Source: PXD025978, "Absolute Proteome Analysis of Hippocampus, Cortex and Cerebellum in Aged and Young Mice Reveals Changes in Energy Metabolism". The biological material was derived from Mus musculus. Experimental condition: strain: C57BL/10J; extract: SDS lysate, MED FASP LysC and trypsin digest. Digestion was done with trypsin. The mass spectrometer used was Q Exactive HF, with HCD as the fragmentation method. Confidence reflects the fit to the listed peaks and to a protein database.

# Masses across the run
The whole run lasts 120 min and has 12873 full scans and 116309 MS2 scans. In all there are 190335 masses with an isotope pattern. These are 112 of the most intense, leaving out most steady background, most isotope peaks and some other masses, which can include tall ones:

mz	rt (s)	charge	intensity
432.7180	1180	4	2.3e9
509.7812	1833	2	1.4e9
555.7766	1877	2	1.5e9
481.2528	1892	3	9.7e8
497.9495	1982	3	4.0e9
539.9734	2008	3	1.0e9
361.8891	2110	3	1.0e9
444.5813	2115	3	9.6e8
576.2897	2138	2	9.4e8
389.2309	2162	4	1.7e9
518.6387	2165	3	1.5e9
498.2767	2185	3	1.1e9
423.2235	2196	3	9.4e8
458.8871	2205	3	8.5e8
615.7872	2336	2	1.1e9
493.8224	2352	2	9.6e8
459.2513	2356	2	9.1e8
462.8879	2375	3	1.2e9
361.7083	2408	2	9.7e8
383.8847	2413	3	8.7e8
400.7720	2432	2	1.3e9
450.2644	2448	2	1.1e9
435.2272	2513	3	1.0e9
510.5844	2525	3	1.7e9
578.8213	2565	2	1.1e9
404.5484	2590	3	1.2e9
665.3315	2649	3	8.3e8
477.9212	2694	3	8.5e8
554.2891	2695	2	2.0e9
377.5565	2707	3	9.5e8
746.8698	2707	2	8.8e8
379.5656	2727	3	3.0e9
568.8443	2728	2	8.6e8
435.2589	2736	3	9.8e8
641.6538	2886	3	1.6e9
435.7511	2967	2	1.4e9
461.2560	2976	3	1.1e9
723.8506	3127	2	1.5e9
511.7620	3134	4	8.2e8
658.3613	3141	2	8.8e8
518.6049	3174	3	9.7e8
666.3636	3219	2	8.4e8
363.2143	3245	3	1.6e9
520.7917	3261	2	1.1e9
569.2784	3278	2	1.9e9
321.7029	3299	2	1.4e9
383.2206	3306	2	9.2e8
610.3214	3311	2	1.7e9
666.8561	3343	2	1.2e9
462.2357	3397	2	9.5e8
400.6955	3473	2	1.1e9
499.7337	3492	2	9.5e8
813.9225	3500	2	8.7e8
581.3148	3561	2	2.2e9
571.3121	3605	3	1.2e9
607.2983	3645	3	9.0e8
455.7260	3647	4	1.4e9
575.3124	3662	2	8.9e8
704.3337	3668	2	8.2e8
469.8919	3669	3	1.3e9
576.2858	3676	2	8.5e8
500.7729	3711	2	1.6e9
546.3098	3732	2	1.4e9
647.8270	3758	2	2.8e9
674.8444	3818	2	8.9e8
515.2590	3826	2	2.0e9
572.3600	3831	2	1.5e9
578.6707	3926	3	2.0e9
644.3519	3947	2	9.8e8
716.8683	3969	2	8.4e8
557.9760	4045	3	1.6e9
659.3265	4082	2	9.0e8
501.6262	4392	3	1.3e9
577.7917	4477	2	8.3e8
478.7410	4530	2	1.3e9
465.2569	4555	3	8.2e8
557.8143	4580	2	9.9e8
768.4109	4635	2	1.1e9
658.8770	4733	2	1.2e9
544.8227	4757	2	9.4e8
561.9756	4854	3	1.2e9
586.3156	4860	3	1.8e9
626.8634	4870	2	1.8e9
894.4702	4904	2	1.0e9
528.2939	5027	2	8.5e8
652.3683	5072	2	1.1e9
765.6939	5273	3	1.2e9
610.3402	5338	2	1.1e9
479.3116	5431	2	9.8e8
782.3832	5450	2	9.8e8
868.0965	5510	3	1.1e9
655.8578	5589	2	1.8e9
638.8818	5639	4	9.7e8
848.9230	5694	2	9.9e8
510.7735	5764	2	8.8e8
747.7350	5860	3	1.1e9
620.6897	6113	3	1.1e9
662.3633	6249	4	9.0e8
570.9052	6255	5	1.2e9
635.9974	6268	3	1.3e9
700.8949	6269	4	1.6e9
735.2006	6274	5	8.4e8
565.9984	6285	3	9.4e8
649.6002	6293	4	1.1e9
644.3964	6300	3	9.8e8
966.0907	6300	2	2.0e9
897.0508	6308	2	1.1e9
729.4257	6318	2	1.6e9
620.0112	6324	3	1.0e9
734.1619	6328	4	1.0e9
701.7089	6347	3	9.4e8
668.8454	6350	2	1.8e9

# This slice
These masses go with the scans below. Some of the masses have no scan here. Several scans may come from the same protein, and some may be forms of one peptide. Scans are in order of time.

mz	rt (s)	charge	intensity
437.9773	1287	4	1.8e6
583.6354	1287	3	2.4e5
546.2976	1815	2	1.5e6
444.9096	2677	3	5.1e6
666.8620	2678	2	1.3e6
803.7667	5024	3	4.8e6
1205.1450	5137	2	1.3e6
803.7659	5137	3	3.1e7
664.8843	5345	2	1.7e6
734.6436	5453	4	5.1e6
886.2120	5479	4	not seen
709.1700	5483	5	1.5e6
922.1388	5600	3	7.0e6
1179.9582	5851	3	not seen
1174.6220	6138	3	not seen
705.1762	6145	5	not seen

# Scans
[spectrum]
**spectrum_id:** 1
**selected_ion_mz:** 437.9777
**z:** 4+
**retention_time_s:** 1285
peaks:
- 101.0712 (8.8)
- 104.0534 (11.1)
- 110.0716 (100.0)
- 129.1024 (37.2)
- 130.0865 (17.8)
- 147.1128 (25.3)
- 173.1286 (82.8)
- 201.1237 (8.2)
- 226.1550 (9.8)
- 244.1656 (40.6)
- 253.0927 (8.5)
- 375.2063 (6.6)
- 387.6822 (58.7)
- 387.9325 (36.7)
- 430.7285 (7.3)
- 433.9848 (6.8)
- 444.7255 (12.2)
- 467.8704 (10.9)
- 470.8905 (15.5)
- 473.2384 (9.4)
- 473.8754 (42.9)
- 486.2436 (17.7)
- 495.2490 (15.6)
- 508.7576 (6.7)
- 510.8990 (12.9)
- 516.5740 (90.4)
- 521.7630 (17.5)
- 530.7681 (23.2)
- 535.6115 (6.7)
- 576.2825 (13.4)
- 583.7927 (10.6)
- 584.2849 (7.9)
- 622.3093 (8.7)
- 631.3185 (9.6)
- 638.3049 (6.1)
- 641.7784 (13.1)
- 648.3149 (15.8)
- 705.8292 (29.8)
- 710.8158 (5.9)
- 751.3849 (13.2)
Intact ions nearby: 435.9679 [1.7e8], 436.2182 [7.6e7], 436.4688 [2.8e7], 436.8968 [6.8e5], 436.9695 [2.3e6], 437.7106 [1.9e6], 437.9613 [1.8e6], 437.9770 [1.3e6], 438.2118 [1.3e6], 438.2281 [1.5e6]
Suggested sequence: ITRNEHHTALSNMPK [very high]
From: Leucyl-cystinyl aminopeptidase (Lnpep, Q8C129)
Identified fragments: 147.1128 y1, 244.1656 y2, 375.2063 y3, 576.2825 y5, 751.3849 b6, 444.7255 b7++, 495.2490 b8++, 530.7681 b9++, 129.1024 y1-H2O, 130.0865 y1-NH3, 226.1550 y2-H2O, 486.2436 b8-H2O++, 521.7630 b9-H2O++, 622.3093 b11-NH3++, 104.0534 imm. M, 110.0716 imm. H

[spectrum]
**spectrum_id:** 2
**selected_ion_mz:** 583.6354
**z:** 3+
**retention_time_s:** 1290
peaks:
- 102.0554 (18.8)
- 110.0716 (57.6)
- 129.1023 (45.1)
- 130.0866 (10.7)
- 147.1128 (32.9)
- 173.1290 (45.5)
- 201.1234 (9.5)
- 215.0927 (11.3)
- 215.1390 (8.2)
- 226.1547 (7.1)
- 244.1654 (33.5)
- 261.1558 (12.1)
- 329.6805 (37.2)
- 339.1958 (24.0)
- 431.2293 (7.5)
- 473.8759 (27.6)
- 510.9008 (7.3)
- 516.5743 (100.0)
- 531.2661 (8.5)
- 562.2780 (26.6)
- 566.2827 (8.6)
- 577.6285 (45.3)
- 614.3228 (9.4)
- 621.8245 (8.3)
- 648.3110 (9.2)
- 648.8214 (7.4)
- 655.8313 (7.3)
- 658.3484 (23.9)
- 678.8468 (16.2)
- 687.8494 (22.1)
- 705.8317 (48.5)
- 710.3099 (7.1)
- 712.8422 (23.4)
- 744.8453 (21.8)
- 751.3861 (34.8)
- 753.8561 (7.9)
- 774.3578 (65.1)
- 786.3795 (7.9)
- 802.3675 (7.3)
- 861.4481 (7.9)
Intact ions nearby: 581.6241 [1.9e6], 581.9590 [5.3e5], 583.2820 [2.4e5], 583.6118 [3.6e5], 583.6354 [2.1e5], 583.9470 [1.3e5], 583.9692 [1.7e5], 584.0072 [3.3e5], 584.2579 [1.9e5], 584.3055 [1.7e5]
Same neutral mass as scan 1, in a different charge state and at about the same time. Recurring here: that scan's b6, y1 and y2.
Suggested sequence: ITRNEHHTALSNMPK [very high]
From: Leucyl-cystinyl aminopeptidase (Lnpep, Q8C129)
Identified fragments: 147.1128 y1, 244.1654 y2, 861.4481 y8, 431.2293 y8++, 215.1390 b2, 614.3228 b5, 751.3861 b6, 687.8494 b12++, 129.1023 y1-H2O, 130.0866 y1-NH3, 226.1547 y2-H2O, 621.8245 b11-H2O++, 678.8468 b12-H2O++, 744.8453 b13-NH3++, 577.6285 prec-H2O+++, 102.0554 imm. E, 110.0716 imm. H

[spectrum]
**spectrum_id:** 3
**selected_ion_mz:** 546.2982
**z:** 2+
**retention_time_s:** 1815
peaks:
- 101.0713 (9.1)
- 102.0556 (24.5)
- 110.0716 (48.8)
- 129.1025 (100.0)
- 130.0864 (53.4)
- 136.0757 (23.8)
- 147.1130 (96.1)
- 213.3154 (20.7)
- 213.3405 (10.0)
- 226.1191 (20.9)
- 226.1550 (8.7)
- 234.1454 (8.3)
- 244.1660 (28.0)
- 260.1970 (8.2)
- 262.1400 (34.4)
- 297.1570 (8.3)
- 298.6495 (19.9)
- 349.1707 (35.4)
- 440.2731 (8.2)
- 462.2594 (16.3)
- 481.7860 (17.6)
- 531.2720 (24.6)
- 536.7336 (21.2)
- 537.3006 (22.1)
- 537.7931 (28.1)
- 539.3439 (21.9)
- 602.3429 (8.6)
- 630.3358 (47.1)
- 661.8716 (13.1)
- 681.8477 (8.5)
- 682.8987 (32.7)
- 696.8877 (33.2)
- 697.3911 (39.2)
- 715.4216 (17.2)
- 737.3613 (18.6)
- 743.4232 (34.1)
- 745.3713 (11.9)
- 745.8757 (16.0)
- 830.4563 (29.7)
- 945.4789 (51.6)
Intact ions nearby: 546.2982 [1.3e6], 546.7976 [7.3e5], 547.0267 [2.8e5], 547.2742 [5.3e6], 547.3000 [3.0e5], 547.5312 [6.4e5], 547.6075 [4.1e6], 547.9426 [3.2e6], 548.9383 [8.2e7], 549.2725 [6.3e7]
Suggested sequence: RNPYVLSDK [very high]
From: Leucyl-cystinyl aminopeptidase (Lnpep, Q8C129)
Identified fragments: 147.1130 y1, 262.1400 y2, 349.1707 y3, 462.2594 y4, 531.2720 b4, 630.3358 b5, 743.4232 b6, 830.4563 b7, 945.4789 b8, 129.1025 y1-H2O, 130.0864 y1-NH3, 602.3429 a5, 715.4216 a6, 537.3006 prec-H2O++, 537.7931 prec-NH3++, 136.0757 imm. Y

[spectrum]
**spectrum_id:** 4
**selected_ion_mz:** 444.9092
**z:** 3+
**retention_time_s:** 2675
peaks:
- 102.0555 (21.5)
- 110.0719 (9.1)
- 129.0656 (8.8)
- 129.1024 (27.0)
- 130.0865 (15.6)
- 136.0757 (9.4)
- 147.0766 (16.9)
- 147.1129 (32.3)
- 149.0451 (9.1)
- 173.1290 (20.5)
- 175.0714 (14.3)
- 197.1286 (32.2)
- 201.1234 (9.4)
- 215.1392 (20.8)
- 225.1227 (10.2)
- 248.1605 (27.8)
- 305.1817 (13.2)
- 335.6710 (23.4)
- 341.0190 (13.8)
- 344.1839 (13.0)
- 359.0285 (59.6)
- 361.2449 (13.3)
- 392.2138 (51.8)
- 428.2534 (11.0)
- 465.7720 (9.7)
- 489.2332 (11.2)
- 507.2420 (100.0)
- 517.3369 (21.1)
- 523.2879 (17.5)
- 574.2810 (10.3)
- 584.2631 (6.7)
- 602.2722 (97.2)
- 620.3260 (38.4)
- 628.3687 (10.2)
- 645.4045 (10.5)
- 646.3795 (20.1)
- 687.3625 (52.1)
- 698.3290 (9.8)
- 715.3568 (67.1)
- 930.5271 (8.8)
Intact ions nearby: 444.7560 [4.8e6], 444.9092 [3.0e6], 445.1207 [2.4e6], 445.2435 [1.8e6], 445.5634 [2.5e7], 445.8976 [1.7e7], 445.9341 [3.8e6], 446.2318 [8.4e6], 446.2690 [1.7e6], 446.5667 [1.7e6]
Suggested sequence: SSLDGDIIRTQK [high]
From: Leucyl-cystinyl aminopeptidase (Lnpep, Q8C129)
Identified fragments: 147.1129 y1, 645.4045 y5, 465.7720 y8++, 523.2879 y9++, 175.0714 b2, 129.1024 y1-H2O, 130.0865 y1-NH3, 428.2534 y7-H2O++, 147.0766 a2
Probable second peptide in the scan: ERVCNLIDSGTK (3+), giving 248.1605 y2, 305.1817 y3, 392.2138 y4, 507.2420 y5, 602.2722 b5, 620.3260 y6, 715.3568 b6

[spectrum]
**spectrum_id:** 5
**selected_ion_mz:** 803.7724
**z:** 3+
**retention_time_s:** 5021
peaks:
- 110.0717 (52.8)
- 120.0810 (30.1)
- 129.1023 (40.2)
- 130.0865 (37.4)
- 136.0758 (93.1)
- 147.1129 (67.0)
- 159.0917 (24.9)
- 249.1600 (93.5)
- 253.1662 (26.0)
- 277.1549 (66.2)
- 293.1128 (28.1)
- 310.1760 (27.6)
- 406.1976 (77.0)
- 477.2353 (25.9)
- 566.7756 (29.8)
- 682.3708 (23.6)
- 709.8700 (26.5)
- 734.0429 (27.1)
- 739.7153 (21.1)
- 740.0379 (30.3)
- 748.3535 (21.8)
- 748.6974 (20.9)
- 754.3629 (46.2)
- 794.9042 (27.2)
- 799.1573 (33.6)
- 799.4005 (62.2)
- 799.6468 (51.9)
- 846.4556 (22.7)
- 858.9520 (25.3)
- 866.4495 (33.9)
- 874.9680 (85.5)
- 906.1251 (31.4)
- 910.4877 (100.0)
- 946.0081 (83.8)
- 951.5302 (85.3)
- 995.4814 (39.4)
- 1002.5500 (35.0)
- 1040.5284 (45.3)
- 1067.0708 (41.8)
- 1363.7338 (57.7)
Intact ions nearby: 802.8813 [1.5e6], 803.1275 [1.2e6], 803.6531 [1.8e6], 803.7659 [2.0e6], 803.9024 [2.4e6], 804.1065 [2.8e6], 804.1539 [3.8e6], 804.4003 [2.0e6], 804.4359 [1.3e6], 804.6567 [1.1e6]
Suggested sequence: IYELAAGGTAVGTGLNTRIGFAEK [high]
From: Fumarate hydratase, mitochondrial (Fh, P97807)
Identified fragments: 147.1129 y1, 1363.7338 y13, 682.3708 y13++, 846.4556 y17++, 874.9680 y18++, 910.4877 y19++, 946.0081 y20++, 1002.5500 y21++, 1067.0708 y22++, 277.1549 b2, 406.1976 b3, 129.1023 y1-H2O, 130.0865 y1-NH3, 477.2353 y4-NH3, 866.4495 y18-NH3++, 249.1600 a2, 293.1128 internal YE, 120.0810 imm. F, 136.0758 imm. Y

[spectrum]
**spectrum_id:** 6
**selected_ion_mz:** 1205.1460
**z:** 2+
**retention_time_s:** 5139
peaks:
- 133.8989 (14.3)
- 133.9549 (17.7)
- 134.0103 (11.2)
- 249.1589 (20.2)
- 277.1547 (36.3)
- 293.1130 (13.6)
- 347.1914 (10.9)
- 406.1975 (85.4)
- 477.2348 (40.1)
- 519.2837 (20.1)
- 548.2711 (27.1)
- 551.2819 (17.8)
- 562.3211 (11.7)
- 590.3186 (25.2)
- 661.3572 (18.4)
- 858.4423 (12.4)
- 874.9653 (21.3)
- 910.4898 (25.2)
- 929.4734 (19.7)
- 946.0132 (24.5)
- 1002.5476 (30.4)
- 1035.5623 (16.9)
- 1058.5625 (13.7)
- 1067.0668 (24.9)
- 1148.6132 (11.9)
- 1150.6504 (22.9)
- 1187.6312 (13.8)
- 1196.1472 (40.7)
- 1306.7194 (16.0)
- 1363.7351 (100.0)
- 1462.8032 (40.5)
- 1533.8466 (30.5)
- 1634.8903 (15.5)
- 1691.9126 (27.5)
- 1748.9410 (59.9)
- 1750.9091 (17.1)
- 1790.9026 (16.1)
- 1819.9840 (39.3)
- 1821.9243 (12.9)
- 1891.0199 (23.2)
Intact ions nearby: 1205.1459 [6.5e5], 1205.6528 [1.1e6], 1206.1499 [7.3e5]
Same neutral mass as scan 5, in a different charge state, but 2 min later. Recurring here: scan 5's b2, b3, y13, y18++, y19++, y20++, y21++ and y22++.
Suggested sequence: IYELAAGGTAVGTGLNTRIGFAEK [very high]
From: Fumarate hydratase, mitochondrial (Fh, P97807)
Identified fragments: 347.1914 y3, 551.2819 y5, 1035.5623 y9, 1306.7194 y12, 1363.7351 y13, 1462.8032 y14, 1533.8466 y15, 1634.8903 y16, 1691.9126 y17, 1748.9410 y18, 874.9653 y18++, 1819.9840 y19, 910.4898 y19++, 1891.0199 y20, 946.0132 y20++, 1002.5476 y21++, 1067.0668 y22++, 1148.6132 y23++, 277.1547 b2, 406.1975 b3, 519.2837 b4, 590.3186 b5, 661.3572 b6, 477.2348 y4-NH3, 858.4423 b9-H2O, 929.4734 b10-H2O, 1058.5625 b22-H2O++, 249.1589 a2, 562.3211 a5, 1196.1472 prec-H2O++, 293.1130 internal YE

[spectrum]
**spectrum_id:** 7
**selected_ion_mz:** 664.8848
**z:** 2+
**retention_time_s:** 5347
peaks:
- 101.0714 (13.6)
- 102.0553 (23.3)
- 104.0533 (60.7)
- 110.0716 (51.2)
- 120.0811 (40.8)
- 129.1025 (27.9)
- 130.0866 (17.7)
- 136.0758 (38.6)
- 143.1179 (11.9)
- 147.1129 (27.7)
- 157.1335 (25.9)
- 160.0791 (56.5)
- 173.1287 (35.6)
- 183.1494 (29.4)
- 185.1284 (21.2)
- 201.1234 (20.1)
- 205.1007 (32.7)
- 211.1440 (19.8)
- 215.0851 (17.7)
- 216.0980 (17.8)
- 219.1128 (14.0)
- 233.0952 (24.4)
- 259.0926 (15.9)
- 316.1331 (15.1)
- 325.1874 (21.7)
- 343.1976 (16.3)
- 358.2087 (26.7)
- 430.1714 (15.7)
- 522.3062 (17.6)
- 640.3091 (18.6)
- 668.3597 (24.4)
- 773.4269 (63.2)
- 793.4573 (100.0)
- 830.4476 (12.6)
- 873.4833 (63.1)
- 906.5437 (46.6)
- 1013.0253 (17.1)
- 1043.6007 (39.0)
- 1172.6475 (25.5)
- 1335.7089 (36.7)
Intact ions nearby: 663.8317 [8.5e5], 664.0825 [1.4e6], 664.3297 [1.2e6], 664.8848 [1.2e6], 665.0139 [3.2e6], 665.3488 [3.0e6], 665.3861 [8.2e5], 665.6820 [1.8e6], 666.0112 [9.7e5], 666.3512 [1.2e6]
Suggested sequence: ALTGLPFVTAPNK [very high]
From: Fumarate hydratase, mitochondrial (Fh, P97807)
Identified fragments: 147.1129 y1, 358.2087 y3, 873.4833 y8, 185.1284 b2, 343.1976 b4, 129.1025 y1-H2O, 130.0866 y1-NH3, 325.1874 b4-H2O, 157.1335 a2, 120.0811 imm. F

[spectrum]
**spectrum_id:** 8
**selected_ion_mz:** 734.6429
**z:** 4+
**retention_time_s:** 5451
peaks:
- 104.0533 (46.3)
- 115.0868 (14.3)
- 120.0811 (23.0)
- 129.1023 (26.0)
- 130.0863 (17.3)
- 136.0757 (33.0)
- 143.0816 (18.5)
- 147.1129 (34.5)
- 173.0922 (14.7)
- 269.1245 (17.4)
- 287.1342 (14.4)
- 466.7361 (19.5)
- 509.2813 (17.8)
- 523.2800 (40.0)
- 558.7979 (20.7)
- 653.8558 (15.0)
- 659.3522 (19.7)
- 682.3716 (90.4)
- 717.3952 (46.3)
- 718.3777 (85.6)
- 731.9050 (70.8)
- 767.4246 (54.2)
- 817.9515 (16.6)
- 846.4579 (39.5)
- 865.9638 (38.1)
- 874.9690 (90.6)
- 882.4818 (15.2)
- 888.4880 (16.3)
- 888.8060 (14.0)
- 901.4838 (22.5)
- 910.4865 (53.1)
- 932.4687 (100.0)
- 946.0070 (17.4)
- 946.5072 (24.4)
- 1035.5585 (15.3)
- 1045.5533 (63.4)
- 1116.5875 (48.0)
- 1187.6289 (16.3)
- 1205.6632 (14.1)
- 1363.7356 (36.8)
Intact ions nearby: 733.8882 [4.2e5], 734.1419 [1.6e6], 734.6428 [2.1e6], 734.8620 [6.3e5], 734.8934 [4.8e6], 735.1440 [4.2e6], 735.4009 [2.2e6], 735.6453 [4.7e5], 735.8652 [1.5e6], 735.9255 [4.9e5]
Against scan 5, this peptide measures about 526.25 Da heavier. Shared peaks include scan 5's y1, y13, y13++, y17++, y18++, y19++ and y20++.
Suggested sequence: AAMPRIYELAAGGTAVGTGLNTRIGFAEK [very high]
From: Fumarate hydratase, mitochondrial (Fh, P97807)
Identified fragments: 147.1129 y1, 1035.5585 y9, 1205.6632 y11, 653.8558 y12++, 1363.7356 y13, 682.3716 y13++, 731.9050 y14++, 767.4246 y15++, 817.9515 y16++, 846.4579 y17++, 874.9690 y18++, 910.4865 y19++, 946.0070 y20++, 143.0816 b2, 932.4687 b8, 466.7361 b8++, 1045.5533 b9, 523.2800 b9++, 1116.5875 b10, 558.7979 b10++, 1187.6289 b11, 129.1023 y1-H2O, 130.0863 y1-NH3, 509.2813 y9-H2O++, 901.4838 y19-H2O++, 115.0868 a2, 173.0922 internal TA, 287.1342 internal AGGT, 659.3522 internal PRIYE, 104.0533 imm. M, 120.0811 imm. F, 136.0757 imm. Y, 946.5072 y20++ isotope

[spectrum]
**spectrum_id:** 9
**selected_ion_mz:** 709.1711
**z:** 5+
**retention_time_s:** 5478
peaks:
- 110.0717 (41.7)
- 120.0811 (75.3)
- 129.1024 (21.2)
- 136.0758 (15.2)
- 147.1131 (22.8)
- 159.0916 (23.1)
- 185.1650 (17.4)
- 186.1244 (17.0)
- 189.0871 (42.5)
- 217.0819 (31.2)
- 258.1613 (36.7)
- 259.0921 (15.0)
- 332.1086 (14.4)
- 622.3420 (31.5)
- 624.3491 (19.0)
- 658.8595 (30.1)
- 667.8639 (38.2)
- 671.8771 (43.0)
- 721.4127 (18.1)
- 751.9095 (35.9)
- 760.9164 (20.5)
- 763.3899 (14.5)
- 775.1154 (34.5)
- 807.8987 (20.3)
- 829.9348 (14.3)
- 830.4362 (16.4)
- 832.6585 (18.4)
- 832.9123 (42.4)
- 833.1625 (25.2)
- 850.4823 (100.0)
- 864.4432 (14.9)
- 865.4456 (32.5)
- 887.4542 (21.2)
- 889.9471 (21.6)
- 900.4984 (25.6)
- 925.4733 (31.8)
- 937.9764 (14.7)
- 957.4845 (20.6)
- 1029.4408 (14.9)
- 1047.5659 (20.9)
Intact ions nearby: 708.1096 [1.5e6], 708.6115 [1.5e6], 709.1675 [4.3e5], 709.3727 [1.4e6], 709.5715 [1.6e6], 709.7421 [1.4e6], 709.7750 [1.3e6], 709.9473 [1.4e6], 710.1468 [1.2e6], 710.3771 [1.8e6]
Suggested sequence: NVLHSARLLGDASVSFTDNCVVGIQANTERINK [high]
From: Fumarate hydratase, mitochondrial (Fh, P97807)
Identified fragments: 147.1131 y1, 671.8771 y12++, 721.4127 y13++, 829.9348 y15++, 887.4542 y16++, 937.9764 y17++, 624.3491 b12++, 667.8639 b13++, 760.9164 b15++, 129.1024 y1-H2O, 658.8595 b13-H2O++, 751.9095 b15-H2O++, 186.1244 a2, 110.0717 imm. H, 120.0811 imm. F, 830.4362 y15++ isotope

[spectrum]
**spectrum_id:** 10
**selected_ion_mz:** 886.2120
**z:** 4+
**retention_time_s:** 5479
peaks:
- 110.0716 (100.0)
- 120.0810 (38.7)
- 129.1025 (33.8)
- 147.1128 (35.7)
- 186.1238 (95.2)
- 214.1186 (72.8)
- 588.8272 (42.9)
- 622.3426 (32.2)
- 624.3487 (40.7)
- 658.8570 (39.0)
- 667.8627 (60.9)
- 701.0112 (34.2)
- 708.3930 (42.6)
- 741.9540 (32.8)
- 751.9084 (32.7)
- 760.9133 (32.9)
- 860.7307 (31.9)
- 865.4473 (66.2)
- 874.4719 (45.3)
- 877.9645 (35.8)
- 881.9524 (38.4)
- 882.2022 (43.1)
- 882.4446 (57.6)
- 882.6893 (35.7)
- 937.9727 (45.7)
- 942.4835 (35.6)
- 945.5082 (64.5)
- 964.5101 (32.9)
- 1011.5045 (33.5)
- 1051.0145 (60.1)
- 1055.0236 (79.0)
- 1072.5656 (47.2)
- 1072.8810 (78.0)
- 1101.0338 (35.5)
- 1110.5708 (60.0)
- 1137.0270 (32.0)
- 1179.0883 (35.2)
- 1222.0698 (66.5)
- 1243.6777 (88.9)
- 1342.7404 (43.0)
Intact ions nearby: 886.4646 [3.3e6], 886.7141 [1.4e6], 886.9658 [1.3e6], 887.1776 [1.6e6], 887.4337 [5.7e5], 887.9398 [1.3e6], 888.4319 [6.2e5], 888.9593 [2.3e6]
The same neutral mass as scan 9, at another charge and at about the same time. Shared peaks include that scan's b12++, b13++, b15++, y1 and y17++.
Suggested sequence: NVLHSARLLGDASVSFTDNCVVGIQANTERINK [very high]
From: Fumarate hydratase, mitochondrial (Fh, P97807)
Identified fragments: 147.1128 y1, 874.4719 y7, 945.5082 y8, 1243.6777 y11, 1342.7404 y12, 937.9727 y17++, 1011.5045 y18++, 1055.0236 y19++, 214.1186 b2, 588.8272 b11++, 624.3487 b12++, 667.8627 b13++, 760.9133 b15++, 942.4835 b18++, 1051.0145 b20++, 701.0112 b20+++, 129.1025 y1-H2O, 658.8570 b13-H2O++, 708.3930 b14-H2O++, 751.9084 b15-H2O++, 186.1238 a2, 881.9524 prec-NH3++++, 110.0716 imm. H, 120.0810 imm. F, 882.2022 prec-NH3++++ isotope

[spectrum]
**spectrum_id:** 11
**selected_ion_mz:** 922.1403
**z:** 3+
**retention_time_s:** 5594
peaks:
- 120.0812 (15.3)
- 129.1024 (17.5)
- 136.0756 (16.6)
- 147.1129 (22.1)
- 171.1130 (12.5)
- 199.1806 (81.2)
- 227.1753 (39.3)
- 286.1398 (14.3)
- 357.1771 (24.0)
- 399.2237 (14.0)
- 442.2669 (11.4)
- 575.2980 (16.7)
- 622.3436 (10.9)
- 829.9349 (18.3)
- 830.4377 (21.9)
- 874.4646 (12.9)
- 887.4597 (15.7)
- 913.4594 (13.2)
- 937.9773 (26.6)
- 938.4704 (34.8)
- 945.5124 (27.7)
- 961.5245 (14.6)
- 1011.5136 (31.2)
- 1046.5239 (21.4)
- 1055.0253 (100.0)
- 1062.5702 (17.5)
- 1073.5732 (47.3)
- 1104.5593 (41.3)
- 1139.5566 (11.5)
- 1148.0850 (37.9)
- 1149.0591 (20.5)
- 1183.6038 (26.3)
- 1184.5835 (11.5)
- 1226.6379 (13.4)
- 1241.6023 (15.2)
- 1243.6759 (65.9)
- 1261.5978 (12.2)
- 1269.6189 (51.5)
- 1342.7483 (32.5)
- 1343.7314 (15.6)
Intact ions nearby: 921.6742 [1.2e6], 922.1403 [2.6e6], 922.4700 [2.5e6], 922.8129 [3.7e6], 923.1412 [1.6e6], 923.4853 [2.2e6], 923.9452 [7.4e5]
Against scan 10, the neutral mass is about 777.42 Da lighter. Recurring here: scan 10's y1, y7, y8, y11, y12, y17++, y18++ and y19++.
Suggested sequence: LLGDASVSFTDNCVVGIQANTERINK [very high]
From: Fumarate hydratase, mitochondrial (Fh, P97807)
Identified fragments: 147.1129 y1, 874.4646 y7, 945.5124 y8, 1073.5732 y9, 1243.6759 y11, 622.3436 y11++, 1342.7483 y12, 829.9349 y15++, 887.4597 y16++, 937.9773 y17++, 1011.5136 y18++, 1055.0253 y19++, 1104.5593 y20++, 1148.0850 y21++, 1183.6038 y22++, 1269.6189 y24++, 227.1753 b2, 399.2237 b4, 129.1024 y1-H2O, 1226.6379 y11-NH3, 1046.5239 y19-NH3++, 1139.5566 y21-NH3++, 199.1806 a2, 171.1130 internal LG, 286.1398 internal LGD, 357.1771 internal LGDA, 120.0812 imm. F, 830.4377 y15++ isotope

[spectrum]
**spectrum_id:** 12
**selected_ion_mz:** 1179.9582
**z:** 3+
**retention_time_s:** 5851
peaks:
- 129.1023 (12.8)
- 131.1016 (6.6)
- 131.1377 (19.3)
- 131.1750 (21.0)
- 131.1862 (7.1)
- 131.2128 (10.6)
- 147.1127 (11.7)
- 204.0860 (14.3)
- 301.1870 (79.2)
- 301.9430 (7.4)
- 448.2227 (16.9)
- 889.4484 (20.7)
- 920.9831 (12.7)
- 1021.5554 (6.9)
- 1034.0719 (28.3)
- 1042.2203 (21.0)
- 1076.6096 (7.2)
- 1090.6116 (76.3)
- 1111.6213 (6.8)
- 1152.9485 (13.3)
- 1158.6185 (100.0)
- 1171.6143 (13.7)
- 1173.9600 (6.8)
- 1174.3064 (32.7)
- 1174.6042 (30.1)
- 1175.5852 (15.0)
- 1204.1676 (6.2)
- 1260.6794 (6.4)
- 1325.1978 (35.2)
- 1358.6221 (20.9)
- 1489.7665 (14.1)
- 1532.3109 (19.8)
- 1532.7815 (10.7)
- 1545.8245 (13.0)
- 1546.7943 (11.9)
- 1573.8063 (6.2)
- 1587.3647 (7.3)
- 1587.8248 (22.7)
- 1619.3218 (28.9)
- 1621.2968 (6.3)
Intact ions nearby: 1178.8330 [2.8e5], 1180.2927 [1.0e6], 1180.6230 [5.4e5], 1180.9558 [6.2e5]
Suggested sequence: IANDIRFLGSGPRSGLGELILPENEPGSSIM[+15.9949]PGK [low]
From: Fumarate hydratase, mitochondrial (Fh, P97807), if the peptide is right
Identified fragments: 147.1127 y1, 301.1870 y3, 448.2227 y4, 889.4484 y9, 1358.6221 y13, 920.9831 b18++, 1034.0719 b20++, 1090.6116 b21++, 1260.6794 b24++, 1325.1978 b25++, 1545.8245 b30++, 1619.3218 b31++, 129.1023 y1-H2O, 1158.6185 prec-CH4SO+++, 1173.9600 prec-H2O+++

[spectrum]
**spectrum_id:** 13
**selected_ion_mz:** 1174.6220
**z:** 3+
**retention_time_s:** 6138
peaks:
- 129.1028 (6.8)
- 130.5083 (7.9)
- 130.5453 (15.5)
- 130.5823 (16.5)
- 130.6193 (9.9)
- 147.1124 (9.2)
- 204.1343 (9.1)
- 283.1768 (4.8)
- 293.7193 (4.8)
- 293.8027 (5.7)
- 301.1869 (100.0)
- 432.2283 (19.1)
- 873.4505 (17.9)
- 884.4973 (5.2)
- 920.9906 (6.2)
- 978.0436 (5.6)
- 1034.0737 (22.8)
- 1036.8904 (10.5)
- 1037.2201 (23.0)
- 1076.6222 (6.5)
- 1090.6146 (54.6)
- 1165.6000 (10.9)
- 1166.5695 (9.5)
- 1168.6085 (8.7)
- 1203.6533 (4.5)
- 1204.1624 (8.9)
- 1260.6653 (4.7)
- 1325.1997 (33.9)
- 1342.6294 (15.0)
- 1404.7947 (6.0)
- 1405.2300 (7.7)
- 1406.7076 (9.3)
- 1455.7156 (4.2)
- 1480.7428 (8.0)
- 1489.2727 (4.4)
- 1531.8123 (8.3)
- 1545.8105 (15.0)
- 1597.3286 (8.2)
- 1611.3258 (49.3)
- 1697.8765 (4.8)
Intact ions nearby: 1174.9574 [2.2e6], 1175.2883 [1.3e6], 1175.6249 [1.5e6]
Suggested sequence: IANDIRFLGSGPRSGLGELILPENEPGSSIMPGK [high]
From: Fumarate hydratase, mitochondrial (Fh, P97807)
Identified fragments: 147.1124 y1, 204.1343 y2, 301.1869 y3, 432.2283 y4, 873.4505 y9, 1342.6294 y13, 1455.7156 y14, 920.9906 b18++, 1034.0737 b20++, 1090.6146 b21++, 1203.6533 b23++, 1260.6653 b24++, 1325.1997 b25++, 1489.2727 b29++, 1545.8105 b30++, 1611.3258 b31++, 129.1028 y1-H2O, 283.1768 y3-H2O, 1480.7428 b29-NH3++, 1168.6085 prec-H2O+++, 1204.1624 b23++ isotope

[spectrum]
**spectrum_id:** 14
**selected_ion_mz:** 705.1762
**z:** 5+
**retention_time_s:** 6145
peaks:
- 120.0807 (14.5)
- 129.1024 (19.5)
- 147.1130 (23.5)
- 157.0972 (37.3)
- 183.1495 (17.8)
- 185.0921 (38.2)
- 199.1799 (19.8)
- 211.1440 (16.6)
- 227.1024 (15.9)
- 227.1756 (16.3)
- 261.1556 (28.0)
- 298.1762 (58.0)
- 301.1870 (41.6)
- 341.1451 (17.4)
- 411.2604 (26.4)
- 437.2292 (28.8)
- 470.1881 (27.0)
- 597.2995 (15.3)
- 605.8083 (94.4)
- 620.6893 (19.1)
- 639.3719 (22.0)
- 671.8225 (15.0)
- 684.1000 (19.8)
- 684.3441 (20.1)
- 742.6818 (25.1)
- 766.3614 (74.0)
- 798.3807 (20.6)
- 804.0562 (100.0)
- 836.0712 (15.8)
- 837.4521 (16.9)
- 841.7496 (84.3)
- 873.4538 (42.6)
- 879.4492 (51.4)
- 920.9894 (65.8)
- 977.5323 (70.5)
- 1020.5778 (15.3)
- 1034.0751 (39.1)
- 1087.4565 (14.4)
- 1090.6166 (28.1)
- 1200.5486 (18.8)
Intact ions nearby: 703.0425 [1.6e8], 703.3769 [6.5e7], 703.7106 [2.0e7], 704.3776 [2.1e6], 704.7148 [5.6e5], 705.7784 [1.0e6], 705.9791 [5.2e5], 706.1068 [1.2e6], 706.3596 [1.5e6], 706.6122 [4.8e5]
The same neutral mass as scan 13, in a different charge state and at about the same time. The peaks in common include that scan's b18++, b20++, b21++, y1, y3 and y9.
Suggested sequence: IANDIRFLGSGPRSGLGELILPENEPGSSIMPGK [low]
From: Fumarate hydratase, mitochondrial (Fh, P97807), if the peptide is right
Identified fragments: 147.1130 y1, 301.1870 y3, 873.4538 y9, 437.2292 y9++, 671.8225 y13++, 920.9894 b18++, 977.5323 b19++, 1034.0751 b20++, 1090.6166 b21++, 129.1024 y1-H2O, 341.1451 internal PEN, 470.1881 internal PENE, 120.0807 imm. F

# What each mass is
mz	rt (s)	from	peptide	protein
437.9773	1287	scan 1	ITRNEHHTALSNMPK	Lnpep
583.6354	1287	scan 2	ITRNEHHTALSNMPK	Lnpep
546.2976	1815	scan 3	RNPYVLSDK	Lnpep
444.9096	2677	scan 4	SSLDGDIIRTQK	Lnpep
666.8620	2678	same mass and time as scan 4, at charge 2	SSLDGDIIRTQK	Lnpep
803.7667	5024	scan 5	IYELAAGGTAVGTGLNTRIGFAEK	Fh
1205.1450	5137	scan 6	IYELAAGGTAVGTGLNTRIGFAEK	Fh
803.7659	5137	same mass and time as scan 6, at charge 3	IYELAAGGTAVGTGLNTRIGFAEK	Fh
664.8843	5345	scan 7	ALTGLPFVTAPNK	Fh
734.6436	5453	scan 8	AAMPRIYELAAGGTAVGTGLNTRIGFAEK	Fh
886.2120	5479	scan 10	NVLHSARLLGDASVSFTDNCVVGIQANTERINK	Fh
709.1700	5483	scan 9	NVLHSARLLGDASVSFTDNCVVGIQANTERINK	Fh
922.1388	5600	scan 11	LLGDASVSFTDNCVVGIQANTERINK	Fh
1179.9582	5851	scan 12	IANDIRFLGSGPRSGLGELILPENEPGSSIM[+15.9949]PGK (uncertain)	Fh, if the peptide is right
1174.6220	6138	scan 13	IANDIRFLGSGPRSGLGELILPENEPGSSIMPGK	Fh
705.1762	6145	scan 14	IANDIRFLGSGPRSGLGELILPENEPGSSIMPGK (uncertain)	Fh, if the peptide is right

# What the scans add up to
- Scans 1, 2, 3 and 4: 3 peptides of Leucyl-cystinyl aminopeptidase (Lnpep, Q8C129). These scans cover residues 319-333, 718-726 and 912-923 of its 1025 residues.
- Scans 5, 6, 7, 8, 9, 10, 11 and 13: 6 peptides of Fumarate hydratase, mitochondrial (Fh, P97807). These scans cover residues 261-289, 296-308, 335-368 and 412-444 of its 507 residues. Scans 12 and 14 may belong here too.